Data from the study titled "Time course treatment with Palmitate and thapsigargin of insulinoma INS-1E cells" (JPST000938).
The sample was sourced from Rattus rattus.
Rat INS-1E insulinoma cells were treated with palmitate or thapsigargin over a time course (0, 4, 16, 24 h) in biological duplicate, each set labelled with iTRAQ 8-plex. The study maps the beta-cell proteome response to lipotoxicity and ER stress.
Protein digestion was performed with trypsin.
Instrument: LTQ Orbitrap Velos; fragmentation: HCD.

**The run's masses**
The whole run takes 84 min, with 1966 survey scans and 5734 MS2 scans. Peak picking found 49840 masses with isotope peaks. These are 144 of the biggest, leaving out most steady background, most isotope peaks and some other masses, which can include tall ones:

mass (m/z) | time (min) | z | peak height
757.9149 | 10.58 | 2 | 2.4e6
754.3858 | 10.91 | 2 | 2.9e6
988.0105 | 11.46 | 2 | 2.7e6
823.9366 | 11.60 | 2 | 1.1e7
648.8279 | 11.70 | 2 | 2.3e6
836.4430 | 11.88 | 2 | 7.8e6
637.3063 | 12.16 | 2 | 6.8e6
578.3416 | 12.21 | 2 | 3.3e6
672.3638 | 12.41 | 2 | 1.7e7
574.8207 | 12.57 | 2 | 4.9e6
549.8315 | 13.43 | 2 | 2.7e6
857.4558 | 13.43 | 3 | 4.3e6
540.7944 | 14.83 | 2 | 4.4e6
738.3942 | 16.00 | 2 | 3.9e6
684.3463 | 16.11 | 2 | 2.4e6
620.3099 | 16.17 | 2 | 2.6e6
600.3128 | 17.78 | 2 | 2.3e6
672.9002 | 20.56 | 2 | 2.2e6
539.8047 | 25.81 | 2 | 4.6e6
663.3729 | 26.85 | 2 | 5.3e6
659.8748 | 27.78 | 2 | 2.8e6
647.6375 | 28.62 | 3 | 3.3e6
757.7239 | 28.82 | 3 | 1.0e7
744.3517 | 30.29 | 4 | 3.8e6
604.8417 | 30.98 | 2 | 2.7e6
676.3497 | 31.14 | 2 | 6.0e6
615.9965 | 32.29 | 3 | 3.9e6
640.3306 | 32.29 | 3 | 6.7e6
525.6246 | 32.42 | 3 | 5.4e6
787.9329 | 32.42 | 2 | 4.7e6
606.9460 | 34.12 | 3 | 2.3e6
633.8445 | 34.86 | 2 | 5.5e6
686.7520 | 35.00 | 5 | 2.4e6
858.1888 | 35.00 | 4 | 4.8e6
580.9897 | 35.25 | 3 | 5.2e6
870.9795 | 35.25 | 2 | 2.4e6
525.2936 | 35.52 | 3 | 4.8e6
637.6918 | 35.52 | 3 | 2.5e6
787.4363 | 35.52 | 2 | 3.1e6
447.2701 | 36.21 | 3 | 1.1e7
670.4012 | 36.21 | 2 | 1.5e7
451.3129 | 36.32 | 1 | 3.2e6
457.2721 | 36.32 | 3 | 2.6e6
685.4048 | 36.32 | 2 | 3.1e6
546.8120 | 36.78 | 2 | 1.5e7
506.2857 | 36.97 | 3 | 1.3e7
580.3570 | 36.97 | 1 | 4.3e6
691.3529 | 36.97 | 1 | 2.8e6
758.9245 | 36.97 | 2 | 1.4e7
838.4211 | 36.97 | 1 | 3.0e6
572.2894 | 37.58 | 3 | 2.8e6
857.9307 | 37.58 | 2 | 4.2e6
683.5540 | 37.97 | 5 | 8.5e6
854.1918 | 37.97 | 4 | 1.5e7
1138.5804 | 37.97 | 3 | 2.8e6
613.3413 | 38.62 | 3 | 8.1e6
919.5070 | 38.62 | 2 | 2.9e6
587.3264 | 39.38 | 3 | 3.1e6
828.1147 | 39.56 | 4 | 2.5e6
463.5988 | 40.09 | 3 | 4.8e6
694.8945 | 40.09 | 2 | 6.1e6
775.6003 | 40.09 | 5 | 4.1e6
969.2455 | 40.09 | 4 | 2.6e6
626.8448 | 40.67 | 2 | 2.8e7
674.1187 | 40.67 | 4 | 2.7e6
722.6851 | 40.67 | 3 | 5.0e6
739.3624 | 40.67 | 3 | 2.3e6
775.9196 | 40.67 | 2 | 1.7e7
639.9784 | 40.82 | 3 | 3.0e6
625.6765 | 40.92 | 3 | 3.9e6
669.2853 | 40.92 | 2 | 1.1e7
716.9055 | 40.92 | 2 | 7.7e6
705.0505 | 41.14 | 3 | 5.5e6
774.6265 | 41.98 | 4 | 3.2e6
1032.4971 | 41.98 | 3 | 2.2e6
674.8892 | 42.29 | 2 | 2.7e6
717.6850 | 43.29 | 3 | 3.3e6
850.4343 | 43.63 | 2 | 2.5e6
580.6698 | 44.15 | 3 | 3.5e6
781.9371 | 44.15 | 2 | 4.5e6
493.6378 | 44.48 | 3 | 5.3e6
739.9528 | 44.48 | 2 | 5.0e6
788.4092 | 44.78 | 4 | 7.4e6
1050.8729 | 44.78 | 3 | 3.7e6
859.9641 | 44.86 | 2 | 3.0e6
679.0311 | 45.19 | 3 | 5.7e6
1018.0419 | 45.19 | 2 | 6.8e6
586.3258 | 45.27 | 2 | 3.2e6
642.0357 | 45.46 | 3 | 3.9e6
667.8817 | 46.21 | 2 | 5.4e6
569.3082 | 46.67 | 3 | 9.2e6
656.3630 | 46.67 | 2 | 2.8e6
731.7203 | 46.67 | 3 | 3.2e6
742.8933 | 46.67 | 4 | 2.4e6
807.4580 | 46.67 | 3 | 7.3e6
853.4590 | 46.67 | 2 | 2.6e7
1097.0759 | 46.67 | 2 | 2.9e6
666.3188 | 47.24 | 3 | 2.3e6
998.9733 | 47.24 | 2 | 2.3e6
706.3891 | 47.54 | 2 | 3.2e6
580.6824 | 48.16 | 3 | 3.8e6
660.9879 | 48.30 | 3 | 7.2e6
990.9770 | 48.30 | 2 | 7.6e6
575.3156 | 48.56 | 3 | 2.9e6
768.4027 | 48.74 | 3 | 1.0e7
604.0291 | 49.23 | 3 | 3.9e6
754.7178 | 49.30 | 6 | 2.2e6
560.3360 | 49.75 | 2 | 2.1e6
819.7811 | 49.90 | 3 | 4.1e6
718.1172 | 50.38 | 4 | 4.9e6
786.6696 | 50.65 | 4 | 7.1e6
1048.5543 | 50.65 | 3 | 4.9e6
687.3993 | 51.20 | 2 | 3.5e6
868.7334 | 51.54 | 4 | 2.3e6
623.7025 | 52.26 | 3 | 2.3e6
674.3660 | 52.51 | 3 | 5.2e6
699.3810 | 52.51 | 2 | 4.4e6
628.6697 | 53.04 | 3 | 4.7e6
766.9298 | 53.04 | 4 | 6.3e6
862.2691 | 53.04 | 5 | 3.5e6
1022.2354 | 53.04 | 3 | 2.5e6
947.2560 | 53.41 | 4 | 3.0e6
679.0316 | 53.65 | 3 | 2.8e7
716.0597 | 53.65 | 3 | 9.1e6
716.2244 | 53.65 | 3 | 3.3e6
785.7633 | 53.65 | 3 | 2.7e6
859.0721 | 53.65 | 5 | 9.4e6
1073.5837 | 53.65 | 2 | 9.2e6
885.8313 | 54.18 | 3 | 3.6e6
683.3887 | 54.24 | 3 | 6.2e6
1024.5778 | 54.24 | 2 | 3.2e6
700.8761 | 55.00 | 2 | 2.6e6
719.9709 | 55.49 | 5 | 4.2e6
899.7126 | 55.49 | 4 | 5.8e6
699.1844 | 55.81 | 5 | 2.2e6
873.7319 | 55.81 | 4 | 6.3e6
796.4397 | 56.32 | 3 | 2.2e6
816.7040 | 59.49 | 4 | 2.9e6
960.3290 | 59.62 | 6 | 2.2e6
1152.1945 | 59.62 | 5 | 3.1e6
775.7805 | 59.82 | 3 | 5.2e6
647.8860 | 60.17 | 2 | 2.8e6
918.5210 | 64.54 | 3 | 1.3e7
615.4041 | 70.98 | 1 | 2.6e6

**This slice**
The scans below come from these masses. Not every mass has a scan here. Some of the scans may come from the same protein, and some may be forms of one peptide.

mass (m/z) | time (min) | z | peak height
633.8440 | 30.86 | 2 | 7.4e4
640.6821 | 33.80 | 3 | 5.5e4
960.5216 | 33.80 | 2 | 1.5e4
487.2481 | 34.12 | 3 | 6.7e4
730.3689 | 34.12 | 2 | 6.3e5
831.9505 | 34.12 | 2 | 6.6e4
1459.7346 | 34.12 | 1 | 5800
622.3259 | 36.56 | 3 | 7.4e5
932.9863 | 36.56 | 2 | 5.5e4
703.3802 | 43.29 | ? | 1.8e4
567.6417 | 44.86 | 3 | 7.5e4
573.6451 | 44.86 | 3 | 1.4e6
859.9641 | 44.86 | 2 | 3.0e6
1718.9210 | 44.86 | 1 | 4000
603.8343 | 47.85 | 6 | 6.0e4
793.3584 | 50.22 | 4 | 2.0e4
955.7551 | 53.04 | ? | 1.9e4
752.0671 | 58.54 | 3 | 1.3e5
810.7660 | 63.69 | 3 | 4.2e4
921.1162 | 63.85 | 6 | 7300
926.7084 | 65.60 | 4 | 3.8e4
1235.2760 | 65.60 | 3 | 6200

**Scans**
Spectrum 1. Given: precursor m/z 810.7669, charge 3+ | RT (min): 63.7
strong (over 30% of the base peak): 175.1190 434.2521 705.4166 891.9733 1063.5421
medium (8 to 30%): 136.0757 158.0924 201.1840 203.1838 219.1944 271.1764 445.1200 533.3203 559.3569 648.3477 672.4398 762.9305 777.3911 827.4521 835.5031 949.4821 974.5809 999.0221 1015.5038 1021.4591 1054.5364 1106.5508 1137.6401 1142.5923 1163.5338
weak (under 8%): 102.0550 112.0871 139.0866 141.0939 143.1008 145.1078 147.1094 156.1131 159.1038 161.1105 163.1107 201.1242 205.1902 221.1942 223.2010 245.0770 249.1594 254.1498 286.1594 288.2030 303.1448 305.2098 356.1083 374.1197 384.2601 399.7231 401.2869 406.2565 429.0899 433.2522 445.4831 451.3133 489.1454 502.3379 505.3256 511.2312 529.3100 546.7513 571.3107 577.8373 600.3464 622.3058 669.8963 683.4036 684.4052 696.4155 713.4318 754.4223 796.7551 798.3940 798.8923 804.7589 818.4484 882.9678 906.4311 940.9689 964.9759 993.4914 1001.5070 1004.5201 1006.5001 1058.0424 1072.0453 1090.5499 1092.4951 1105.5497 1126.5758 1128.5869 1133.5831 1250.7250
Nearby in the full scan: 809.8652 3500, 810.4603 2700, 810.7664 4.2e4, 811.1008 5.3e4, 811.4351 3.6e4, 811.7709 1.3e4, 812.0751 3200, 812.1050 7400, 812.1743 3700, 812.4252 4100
Hits:
#1 (itraq8)-EVDEEDAALYRYLGTLLR | near certain
Matched peaks: Imm-E 102.06 | Imm-R-NH3 112.09 | Imm-Y 136.08 | y1-NH3 158.09 | y1 175.12 | int(DE) 245.08 | y2-NH3 271.18 | y2 288.20 | whole tag 305.21 | int(DEE-H2O) 356.11 | int(DEE) 374.12 | y3-NH3 384.26 | y3 401.29 | a1 406.26 | int(LYR) 433.25 | b1 434.25 | int(DEED) 489.15 | y4 502.34 | a2 505.33 | b2 533.32 | y5 559.36 | y9^2 577.84 | b3 648.35 | y11^2 669.90 | y6 672.44 | y12-H2O^2 696.42 | y12^2 705.42 | y13-NH3^2 754.42 | y13^2 762.93 | b4 777.39 | b11^2 798.39 | b11^2 M+1 798.89 | precursor-H2O^3 804.76 | y14^2 827.45 | y7 835.50 | y15-H2O^2 882.97 | y15^2 891.97 | b5 906.43 | y16-NH3^2 940.97 | y16^2 949.48 | b14^2 964.98 | y8-NH3 974.58 | y17^2 999.02 | b15-H2O^2 1006.50 | b15^2 1015.50 | b6 1021.46 | b16-NH3^2 1063.54 | b16^2 1072.05 | b7 1092.50 | b17^2 1128.59 | y9-NH3 1137.64 | b8 1163.53 | y10-NH3 1250.73

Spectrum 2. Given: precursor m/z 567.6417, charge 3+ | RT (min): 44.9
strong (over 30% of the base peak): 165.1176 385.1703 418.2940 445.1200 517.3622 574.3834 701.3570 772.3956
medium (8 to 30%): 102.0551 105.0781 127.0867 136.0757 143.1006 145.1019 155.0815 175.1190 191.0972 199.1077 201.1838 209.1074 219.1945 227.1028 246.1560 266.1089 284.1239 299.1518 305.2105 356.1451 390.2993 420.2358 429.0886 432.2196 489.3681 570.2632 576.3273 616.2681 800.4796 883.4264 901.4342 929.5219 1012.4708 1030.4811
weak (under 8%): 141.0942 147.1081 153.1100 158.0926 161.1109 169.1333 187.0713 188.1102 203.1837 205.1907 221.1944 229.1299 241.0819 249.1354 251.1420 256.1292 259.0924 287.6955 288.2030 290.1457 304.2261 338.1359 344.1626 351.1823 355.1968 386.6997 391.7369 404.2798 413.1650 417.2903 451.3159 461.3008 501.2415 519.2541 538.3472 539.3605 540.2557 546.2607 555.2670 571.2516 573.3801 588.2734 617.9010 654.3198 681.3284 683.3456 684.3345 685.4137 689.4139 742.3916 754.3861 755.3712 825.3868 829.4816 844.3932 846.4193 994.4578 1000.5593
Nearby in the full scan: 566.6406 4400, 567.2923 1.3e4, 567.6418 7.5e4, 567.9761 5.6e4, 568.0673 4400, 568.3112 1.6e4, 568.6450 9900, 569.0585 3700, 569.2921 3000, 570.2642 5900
Hits:
#1 (itraq8)-LVGPEEALS(-h2o)SGEAR | likely
#2 (itraq8)-LVGPEEALSS(-h2o)GEAR | long shot
The site of the modification is ambiguous.
Matched peaks, assuming the first: Imm-E 102.06 | int(GP-CO) 127.09 | int(GP) 155.08 | y1-NH3 158.09 | y1 175.12 | int(GE) 187.07 | int(PE-CO) 199.11 | int(PE) 227.10 | y2-NH3 229.13 | int(EE-H2O) 241.08 | y2 246.16 | int(EE) 259.09 | int(GPE-H2O) 266.11 | int(GPE) 284.12 | whole tag 305.21 | int(PEE-H2O) 338.14 | y7^2 351.18 | int(PEE) 356.15 | y8^2 386.70 | a1 390.30 | int(GPEE) 413.17 | b1 418.29 | y4 432.22 | a2 489.37 | y5-H2O 501.24 | b2 517.36 | y5 519.25 | y11-H2O^2 555.27 | y6-H2O 570.26 | y6-NH3 571.25 | b3 574.38 | y6 588.27 | y7-H2O 683.35 | y7-NH3 684.33 | y7 701.36 | y8-H2O 754.39 | y8-NH3 755.37 | y8 772.40 | b5 800.48 | y9-H2O 883.43 | y9 901.43 | b6 929.52 | b7 1000.56 | y10-H2O 1012.47 | y10 1030.48

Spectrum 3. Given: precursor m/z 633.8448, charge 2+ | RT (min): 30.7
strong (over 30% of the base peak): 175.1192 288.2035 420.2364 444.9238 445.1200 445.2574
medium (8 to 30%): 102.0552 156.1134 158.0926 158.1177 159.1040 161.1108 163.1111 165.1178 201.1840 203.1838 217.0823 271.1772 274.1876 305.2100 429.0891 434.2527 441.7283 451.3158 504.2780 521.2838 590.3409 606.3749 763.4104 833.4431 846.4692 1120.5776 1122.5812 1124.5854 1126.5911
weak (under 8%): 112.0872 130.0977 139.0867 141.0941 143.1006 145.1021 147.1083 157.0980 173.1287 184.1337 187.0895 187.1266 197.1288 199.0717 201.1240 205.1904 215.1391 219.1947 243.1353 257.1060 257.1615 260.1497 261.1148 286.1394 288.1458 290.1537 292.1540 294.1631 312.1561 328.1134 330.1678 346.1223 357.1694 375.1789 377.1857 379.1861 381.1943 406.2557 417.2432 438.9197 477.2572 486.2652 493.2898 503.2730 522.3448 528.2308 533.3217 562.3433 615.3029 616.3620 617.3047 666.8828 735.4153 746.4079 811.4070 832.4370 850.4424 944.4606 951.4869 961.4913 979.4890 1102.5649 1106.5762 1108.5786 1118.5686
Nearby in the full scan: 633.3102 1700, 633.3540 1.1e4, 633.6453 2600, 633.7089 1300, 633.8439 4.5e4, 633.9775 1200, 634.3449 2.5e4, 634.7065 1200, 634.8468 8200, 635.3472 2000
Hits:
#1 (itraq8)-ESIESEIR | near certain
Matched peaks: Imm-E 102.06 | Imm-R-NH3 112.09 | y1-NH3 158.09 | y1 175.12 | y2-NH3 271.18 | y2 288.20 | whole tag 305.21 | int(SIE-H2O) 312.16 | int(ESE-H2O) 328.11 | int(SIE) 330.17 | int(ESE) 346.12 | a1 406.26 | y3 417.24 | b1 434.25 | y4-H2O 486.27 | a2 493.29 | b2-H2O 503.27 | y4 504.28 | b2 521.28 | a3 606.37 | y5-H2O 615.30 | b3-H2O 616.36 | a4 735.42 | y6 746.41 | b4 763.41 | b5-H2O 832.44 | y7 833.44 | b5 850.44 | a6 951.49 | b6-H2O 961.49 | b6 979.49

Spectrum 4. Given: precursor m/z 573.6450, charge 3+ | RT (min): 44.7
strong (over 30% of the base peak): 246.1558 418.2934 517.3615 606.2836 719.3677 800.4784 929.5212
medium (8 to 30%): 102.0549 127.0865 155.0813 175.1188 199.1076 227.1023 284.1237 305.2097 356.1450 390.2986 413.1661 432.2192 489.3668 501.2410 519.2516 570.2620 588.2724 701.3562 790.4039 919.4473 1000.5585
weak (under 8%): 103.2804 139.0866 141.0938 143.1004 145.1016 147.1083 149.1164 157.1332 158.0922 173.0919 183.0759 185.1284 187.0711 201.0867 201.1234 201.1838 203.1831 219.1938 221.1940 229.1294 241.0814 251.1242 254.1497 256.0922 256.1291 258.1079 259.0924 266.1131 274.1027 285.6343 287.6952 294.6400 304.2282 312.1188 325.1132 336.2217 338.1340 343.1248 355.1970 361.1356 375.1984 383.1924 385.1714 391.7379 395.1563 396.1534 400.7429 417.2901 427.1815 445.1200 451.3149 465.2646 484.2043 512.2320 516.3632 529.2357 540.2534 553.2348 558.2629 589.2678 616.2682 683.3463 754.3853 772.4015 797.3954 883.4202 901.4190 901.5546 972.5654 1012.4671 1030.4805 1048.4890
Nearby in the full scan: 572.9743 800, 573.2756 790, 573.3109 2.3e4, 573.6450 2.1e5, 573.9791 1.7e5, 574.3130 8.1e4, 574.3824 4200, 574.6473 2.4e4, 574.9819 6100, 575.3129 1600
Hits:
#1 (itraq8)-LVGPEEALSSGEAR | near certain
Matched peaks: Imm-E 102.05 | int(GP-CO) 127.09 | int(GP) 155.08 | int(AL-CO) 157.13 | y1-NH3 158.09 | int(EA-CO) 173.09 | y1 175.12 | int(EA-H2O) 183.08 | int(AL) 185.13 | int(GE) 187.07 | int(PE-CO) 199.11 | int(EA) 201.09 | int(LS) 201.12 | int(PE) 227.10 | y2-NH3 229.13 | int(EE-H2O) 241.08 | y2 246.16 | y5-H2O^2 251.12 | int(VGP) 254.15 | int(SGE-H2O) 256.09 | int(GEA) 258.11 | int(EE) 259.09 | int(GPE-H2O) 266.11 | int(SGE) 274.10 | int(GPE) 284.12 | y6-H2O^2 294.64 | whole tag 305.21 | int(PEE-H2O) 338.13 | int(PEE) 356.15 | int(SSGE) 361.14 | y3 375.20 | int(VGPE) 383.19 | a1 390.30 | int(GPEE) 413.17 | b1 418.29 | int(PEEA) 427.18 | y4 432.22 | a2 489.37 | y5-H2O 501.24 | b2 517.36 | y5 519.25 | y6-H2O 588.27 | y6-H2O M+1 589.27 | y6 606.28 | y7-H2O 701.36 | y7 719.37 | y8 790.40 | b5 800.48 | y9 919.45 | b6 929.52 | a7 972.57 | b7 1000.56 | y10-H2O 1030.48 | y10 1048.49

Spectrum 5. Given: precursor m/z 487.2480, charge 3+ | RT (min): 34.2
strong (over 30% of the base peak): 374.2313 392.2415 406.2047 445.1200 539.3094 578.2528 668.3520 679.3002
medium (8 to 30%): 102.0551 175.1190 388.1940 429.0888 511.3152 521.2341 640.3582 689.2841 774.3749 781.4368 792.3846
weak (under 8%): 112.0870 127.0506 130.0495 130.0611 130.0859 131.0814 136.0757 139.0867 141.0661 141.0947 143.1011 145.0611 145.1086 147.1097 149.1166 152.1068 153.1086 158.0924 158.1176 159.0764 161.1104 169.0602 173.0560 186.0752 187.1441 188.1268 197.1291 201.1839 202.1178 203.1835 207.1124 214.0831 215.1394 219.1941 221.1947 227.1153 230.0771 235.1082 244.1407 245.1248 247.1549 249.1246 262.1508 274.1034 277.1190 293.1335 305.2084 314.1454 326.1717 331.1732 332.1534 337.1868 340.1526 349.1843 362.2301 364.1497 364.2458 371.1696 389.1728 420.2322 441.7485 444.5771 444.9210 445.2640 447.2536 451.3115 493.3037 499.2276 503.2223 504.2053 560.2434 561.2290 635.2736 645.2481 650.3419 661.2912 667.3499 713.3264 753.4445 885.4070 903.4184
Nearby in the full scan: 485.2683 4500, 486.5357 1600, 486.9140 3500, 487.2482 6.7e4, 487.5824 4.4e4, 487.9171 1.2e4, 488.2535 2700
Hits:
#1 (itraq8)-SFELTGDGSSR | near certain
Matched peaks: Imm-E 102.06 | Imm-R-NH3 112.09 | int(GS-H2O) 127.05 | int(TG-CO) 131.08 | int(TG-H2O) 141.07 | int(GS) 145.06 | y1-NH3 158.09 | int(TG) 159.08 | int(GD) 173.06 | y1 175.12 | int(LT-CO) 187.14 | int(LT-H2O) 197.13 | int(LT) 215.14 | int(GDG) 230.08 | y2-H2O 244.14 | y2-NH3 245.12 | int(FE-CO) 249.12 | y2 262.15 | int(TGD) 274.10 | int(FE) 277.12 | whole tag 305.21 | y3-H2O 331.17 | y3-NH3 332.15 | y7^2 340.15 | y3 349.18 | a1 364.25 | y4-H2O 388.19 | y4-NH3 389.17 | b1 392.24 | y4 406.20 | y5-H2O 503.22 | y5-NH3 504.21 | a2 511.32 | y5 521.23 | b2 539.31 | y6-H2O 560.24 | y6-NH3 561.23 | y6 578.25 | a3 640.36 | b3-H2O 650.34 | y7-H2O 661.29 | b3 668.35 | y7 679.30 | a4 753.44 | y8-H2O 774.37 | b4 781.44 | y8 792.38 | y9-H2O 903.42

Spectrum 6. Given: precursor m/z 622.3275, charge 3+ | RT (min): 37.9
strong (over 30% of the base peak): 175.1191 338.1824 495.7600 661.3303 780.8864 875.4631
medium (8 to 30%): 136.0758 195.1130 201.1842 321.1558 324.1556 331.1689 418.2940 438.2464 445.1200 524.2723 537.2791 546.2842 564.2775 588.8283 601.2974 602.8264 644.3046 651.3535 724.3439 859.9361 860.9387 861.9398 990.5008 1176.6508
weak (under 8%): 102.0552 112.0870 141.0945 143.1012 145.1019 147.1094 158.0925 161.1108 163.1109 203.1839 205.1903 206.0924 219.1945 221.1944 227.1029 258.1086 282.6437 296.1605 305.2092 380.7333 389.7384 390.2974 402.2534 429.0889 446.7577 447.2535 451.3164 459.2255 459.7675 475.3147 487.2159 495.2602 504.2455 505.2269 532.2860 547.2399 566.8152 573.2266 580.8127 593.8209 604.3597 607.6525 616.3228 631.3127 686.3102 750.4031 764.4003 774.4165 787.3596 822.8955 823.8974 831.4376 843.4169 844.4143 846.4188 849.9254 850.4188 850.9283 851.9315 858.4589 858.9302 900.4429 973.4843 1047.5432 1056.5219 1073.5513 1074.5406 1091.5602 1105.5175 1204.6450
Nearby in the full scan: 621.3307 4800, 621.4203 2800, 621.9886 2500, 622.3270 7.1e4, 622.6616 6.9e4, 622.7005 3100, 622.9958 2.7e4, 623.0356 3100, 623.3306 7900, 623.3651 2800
Hits:
#1 (itraq8)-LGERDDTIPPEYR | near certain
Matched peaks: Imm-E 102.06 | Imm-R-NH3 112.09 | Imm-Y 136.08 | y1-NH3 158.09 | y1 175.12 | int(PP) 195.11 | int(PE) 227.10 | y4^2 282.64 | whole tag 305.21 | y2-NH3 321.16 | int(PPE) 324.16 | y5^2 331.17 | y2 338.18 | b4^2 380.73 | a1 390.30 | b1 418.29 | b5^2 438.25 | b2 475.31 | int(PPEY) 487.22 | b6^2 495.76 | b7-H2O^2 537.28 | b7^2 546.28 | y4 564.28 | b8-H2O^2 593.82 | b8^2 602.83 | b3 604.36 | precursor-H2O^3 616.32 | y10^2 631.31 | y5-NH3 644.30 | b9^2 651.35 | y5 661.33 | y12^2 724.34 | b11^2 764.40 | y6 774.42 | b5-NH3 858.46 | b6-NH3 973.48 | b7-H2O 1073.55 | b7-NH3 1074.54 | b7 1091.56 | y9 1105.52 | a8 1176.65 | b8 1204.65

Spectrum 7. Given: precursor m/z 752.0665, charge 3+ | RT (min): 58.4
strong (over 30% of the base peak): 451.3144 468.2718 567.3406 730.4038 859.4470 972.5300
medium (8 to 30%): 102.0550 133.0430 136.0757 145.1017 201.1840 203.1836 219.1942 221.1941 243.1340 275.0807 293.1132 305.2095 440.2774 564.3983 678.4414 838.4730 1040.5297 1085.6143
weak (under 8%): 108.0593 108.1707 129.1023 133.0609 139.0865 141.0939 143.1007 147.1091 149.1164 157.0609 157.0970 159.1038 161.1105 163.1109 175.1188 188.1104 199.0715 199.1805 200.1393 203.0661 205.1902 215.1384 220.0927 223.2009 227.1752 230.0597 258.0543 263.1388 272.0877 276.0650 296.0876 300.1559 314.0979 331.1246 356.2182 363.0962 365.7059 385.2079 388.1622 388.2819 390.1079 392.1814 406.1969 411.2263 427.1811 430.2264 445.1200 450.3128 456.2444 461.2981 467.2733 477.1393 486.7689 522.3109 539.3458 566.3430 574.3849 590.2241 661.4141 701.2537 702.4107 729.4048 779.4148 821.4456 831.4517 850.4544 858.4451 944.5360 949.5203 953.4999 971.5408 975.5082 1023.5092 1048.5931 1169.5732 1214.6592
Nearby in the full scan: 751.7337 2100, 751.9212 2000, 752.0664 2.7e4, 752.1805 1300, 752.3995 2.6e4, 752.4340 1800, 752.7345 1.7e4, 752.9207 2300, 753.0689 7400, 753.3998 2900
Hits:
#1 (itraq8)-YVYELLESDC(cam)NLK(itraq8) | near certain
Matched peaks: Imm-E 102.06 | Imm-C(cam) 133.04 | Imm-Y 136.08 | int(LL-CO) 199.18 | int(SD) 203.07 | int(EL-CO) 215.14 | int(LL) 227.18 | int(EL) 243.13 | int(VY) 263.14 | int(C(cam)N) 275.08 | int(DC(cam)) 276.07 | int(YE) 293.11 | whole tag 305.21 | int(ELL) 356.22 | int(SDC(cam)) 363.10 | int(C(cam)NL) 388.16 | int(DC(cam)N) 390.11 | int(VYE) 392.18 | int(YEL) 406.20 | y4-NH3^2 411.23 | a1 440.28 | y1 451.31 | b1 468.27 | int(SDC(cam)N) 477.14 | a2 539.35 | y2 564.40 | b2 567.34 | y3-NH3 661.41 | y3 678.44 | a3 702.41 | b3 730.40 | y4-NH3 821.45 | a4 831.45 | y4 838.47 | b4 859.45 | a5 944.54 | y5 953.50 | b5 972.53 | y6-NH3 1023.51 | y6 1040.53 | b6 1085.61 | y7 1169.57 | b7 1214.66

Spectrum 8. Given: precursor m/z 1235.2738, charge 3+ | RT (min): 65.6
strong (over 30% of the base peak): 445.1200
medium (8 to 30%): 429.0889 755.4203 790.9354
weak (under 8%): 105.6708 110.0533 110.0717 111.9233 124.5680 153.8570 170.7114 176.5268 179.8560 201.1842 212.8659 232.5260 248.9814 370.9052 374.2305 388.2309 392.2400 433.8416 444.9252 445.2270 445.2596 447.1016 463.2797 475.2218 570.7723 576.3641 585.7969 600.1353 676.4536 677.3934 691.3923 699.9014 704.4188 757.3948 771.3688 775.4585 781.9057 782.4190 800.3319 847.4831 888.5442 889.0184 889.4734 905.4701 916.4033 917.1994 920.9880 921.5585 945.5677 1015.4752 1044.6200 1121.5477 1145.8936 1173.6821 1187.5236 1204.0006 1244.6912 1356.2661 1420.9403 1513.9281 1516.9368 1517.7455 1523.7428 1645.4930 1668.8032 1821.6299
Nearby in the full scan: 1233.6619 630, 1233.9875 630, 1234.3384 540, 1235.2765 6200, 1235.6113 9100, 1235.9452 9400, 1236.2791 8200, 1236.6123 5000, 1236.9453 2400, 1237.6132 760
Hits:
#1 (itraq8)-SALQAIGVEAHQAIM(ox)IGDDIVGDVGGAQQC(cam)GM(ox)R | very likely
Matched peaks: Imm-H 110.07 | b1 392.24 | b2-H2O 445.26 | b2 463.28 | b3 576.36 | b11^2 691.39 | b4 704.42 | b12^2 755.42 | b5 775.46 | b13-NH3^2 782.42 | b13^2 790.94 | b14^2 847.48 | b6 888.54 | y9-CH4SO 916.40 | b15^2 920.99 | b7 945.57 | y10-CH4SO 1015.48 | b8 1044.62 | b9 1173.68 | y12-CH4SO 1187.52 | b10 1244.69

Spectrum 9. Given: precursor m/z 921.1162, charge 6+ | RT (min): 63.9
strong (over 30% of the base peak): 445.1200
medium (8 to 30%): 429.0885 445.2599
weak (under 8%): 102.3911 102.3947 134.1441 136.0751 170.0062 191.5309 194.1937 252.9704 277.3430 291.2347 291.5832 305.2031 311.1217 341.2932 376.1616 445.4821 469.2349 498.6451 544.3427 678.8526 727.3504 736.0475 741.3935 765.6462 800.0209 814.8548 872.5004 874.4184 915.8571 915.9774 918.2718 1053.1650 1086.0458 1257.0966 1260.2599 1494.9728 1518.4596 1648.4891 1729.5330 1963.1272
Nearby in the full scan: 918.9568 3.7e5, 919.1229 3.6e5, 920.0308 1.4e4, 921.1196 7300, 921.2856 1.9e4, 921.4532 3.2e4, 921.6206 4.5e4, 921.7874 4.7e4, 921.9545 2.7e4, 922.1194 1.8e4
Hits: no peptide assigned

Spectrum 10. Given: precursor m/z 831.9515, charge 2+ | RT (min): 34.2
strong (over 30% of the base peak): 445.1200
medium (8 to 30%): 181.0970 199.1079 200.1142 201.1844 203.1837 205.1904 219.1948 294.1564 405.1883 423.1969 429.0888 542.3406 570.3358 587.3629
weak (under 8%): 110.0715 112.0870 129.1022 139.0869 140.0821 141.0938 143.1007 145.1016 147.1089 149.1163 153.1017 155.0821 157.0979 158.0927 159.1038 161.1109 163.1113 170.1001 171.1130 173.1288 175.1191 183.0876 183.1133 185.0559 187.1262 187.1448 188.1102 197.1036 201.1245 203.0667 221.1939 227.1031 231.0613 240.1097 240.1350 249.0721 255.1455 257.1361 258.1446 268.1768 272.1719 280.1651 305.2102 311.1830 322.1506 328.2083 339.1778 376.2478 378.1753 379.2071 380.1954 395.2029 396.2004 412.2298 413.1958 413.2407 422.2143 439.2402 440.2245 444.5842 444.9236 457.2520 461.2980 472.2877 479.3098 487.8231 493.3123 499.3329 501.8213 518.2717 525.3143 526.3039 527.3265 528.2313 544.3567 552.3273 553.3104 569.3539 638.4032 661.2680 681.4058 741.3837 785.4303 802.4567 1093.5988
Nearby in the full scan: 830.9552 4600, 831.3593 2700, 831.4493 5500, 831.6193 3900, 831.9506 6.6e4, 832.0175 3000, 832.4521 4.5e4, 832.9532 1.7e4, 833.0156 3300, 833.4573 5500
Hits: unidentified

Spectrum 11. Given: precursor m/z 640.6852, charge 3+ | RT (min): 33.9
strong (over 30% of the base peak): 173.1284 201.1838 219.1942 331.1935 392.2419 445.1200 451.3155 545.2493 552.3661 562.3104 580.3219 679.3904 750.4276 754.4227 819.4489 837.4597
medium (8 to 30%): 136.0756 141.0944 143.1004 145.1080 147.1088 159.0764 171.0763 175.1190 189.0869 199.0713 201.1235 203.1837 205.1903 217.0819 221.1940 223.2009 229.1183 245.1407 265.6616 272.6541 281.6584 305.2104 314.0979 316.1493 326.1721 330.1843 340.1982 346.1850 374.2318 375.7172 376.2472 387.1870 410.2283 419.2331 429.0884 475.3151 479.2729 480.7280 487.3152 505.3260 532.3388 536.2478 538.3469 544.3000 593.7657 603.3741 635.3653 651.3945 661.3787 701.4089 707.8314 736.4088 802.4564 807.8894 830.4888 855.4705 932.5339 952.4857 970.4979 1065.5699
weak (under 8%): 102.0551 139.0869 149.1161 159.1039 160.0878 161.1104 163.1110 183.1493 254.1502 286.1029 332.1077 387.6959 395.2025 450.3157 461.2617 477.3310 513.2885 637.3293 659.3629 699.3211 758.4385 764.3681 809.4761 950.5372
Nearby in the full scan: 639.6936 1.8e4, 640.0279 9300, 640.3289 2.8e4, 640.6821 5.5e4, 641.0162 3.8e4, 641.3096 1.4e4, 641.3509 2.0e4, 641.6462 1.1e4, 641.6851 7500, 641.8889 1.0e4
Hits:
#1 (itraq8)-SSTVASLDTDSTK(itraq8) | near certain
Matched peaks: int(AS) 159.08 | int(ST-H2O) 171.08 | int(TV-CO) 173.13 | int(ST) 189.09 | int(DT-H2O) 199.07 | int(TV) 201.12 | int(DT) 217.08 | int(LD) 229.12 | whole tag 305.21 | int(DTD-H2O) 314.10 | int(SLD) 316.15 | int(DTD) 332.11 | int(ASLD) 387.19 | b1 392.24 | y5-H2O^2 419.23 | y1 451.32 | b2-H2O 461.26 | b2 479.27 | y2 552.37 | b3-H2O 562.31 | b3 580.32 | a4 651.39 | b4-H2O 661.38 | b4 679.39 | y4-H2O 736.41 | b5 750.43 | y4 754.42 | a6 809.48 | b6-H2O 819.45 | b6 837.46 | y5 855.47 | b7-H2O 932.53 | b7 950.54 | y6-H2O 952.49 | y6 970.50 | b8 1065.57

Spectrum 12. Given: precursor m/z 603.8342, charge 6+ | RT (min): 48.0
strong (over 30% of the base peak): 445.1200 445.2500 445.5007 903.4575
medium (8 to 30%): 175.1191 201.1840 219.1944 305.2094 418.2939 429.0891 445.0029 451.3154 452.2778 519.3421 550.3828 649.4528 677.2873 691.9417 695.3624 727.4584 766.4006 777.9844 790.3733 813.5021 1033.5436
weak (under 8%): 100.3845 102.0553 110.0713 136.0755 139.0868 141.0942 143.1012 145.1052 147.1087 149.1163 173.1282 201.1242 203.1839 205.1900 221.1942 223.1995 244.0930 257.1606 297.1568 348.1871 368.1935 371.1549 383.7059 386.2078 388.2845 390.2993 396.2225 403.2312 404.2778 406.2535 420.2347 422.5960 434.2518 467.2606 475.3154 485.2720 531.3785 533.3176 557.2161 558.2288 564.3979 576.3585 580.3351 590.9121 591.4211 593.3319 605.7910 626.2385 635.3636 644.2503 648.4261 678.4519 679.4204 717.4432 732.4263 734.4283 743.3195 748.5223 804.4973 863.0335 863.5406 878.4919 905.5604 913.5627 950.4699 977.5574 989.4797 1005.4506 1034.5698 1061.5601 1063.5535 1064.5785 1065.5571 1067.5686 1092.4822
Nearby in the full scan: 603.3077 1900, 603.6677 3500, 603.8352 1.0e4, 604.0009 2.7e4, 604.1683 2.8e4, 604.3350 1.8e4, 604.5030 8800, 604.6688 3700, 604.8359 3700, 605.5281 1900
Hits:
#1 (itraq8)-FQDAPSADGESVAGGVTVATASDK(itraq8)VVVK(itraq8) | near certain
Matched peaks: Imm-E 102.06 | int(ADG) 244.09 | whole tag 305.21 | int(DAPS) 371.15 | y1 451.32 | b1 452.28 | y2 550.38 | int(PSADGE) 557.22 | int(PSADGE) M+1 558.23 | b2 580.34 | y5^2 590.91 | y5^2 M+1 591.42 | int(SDK(itraq8)) 635.36 | y6^2 648.43 | y3 649.45 | y7^2 691.94 | b3 695.36 | y8^2 727.46 | int(SDK(itraq8)V) 734.43 | y4 748.52 | b4 766.40 | y9^2 777.98 | y10-H2O^2 804.50 | y10^2 813.50 | y11^2 863.03 | y12^2 913.56

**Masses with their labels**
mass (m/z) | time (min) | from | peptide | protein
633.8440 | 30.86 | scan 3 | (itraq8)-ESIESEIR | Vcp
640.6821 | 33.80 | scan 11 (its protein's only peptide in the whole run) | (itraq8)-SSTVASLDTDSTK(itraq8) | Itgb1bp1 (rests on one peptide)
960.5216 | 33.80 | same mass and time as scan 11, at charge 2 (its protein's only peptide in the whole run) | (itraq8)-SSTVASLDTDSTK(itraq8) | Itgb1bp1 (rests on one peptide)
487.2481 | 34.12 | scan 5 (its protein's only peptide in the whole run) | (itraq8)-SFELTGDGSSR | Ccdc92 (rests on one peptide)
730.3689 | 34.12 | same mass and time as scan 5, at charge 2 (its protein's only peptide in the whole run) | (itraq8)-SFELTGDGSSR | Ccdc92 (rests on one peptide)
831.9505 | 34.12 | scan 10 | unlabelled | -
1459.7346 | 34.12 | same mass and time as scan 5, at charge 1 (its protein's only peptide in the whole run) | (itraq8)-SFELTGDGSSR | Ccdc92 (rests on one peptide)
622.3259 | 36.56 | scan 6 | (itraq8)-LGERDDTIPPEYR | Cast
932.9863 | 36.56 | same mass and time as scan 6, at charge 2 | (itraq8)-LGERDDTIPPEYR | Cast
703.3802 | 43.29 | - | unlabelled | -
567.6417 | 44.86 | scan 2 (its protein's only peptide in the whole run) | (itraq8)-LVGPEEALS(-h2o)SGEAR (site uncertain) | Plod3 (rests on one peptide)
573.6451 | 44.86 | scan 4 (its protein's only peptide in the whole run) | (itraq8)-LVGPEEALSSGEAR | Plod3 (rests on one peptide)
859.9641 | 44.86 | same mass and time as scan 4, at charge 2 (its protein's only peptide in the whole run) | (itraq8)-LVGPEEALSSGEAR | Plod3 (rests on one peptide)
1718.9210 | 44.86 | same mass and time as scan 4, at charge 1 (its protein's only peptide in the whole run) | (itraq8)-LVGPEEALSSGEAR | Plod3 (rests on one peptide)
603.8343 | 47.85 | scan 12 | (itraq8)-FQDAPSADGESVAGGVTVATASDK(itraq8)VVVK(itraq8) | Cast
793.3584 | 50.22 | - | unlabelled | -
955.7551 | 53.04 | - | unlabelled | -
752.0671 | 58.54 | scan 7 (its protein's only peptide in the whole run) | (itraq8)-YVYELLESDC(cam)NLK(itraq8) | Arb2a (rests on one peptide)
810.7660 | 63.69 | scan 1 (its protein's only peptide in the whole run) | (itraq8)-EVDEEDAALYRYLGTLLR | Ric8a (rests on one peptide)
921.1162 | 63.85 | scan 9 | unlabelled | -
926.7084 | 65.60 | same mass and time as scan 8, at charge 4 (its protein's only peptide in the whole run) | (itraq8)-SALQAIGVEAHQAIM(ox)IGDDIVGDVGGAQQC(cam)GM(ox)R | Lhpp (rests on one peptide)
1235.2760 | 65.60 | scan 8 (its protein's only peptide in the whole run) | (itraq8)-SALQAIGVEAHQAIM(ox)IGDDIVGDVGGAQQC(cam)GM(ox)R | Lhpp (rests on one peptide)

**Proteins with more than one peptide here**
- Scans 6 and 12: 2 peptides of Calpastatin (Cast, P27321, Rattus norvegicus). These scans cover residues 138-165 and 612-624 of its 713 residues.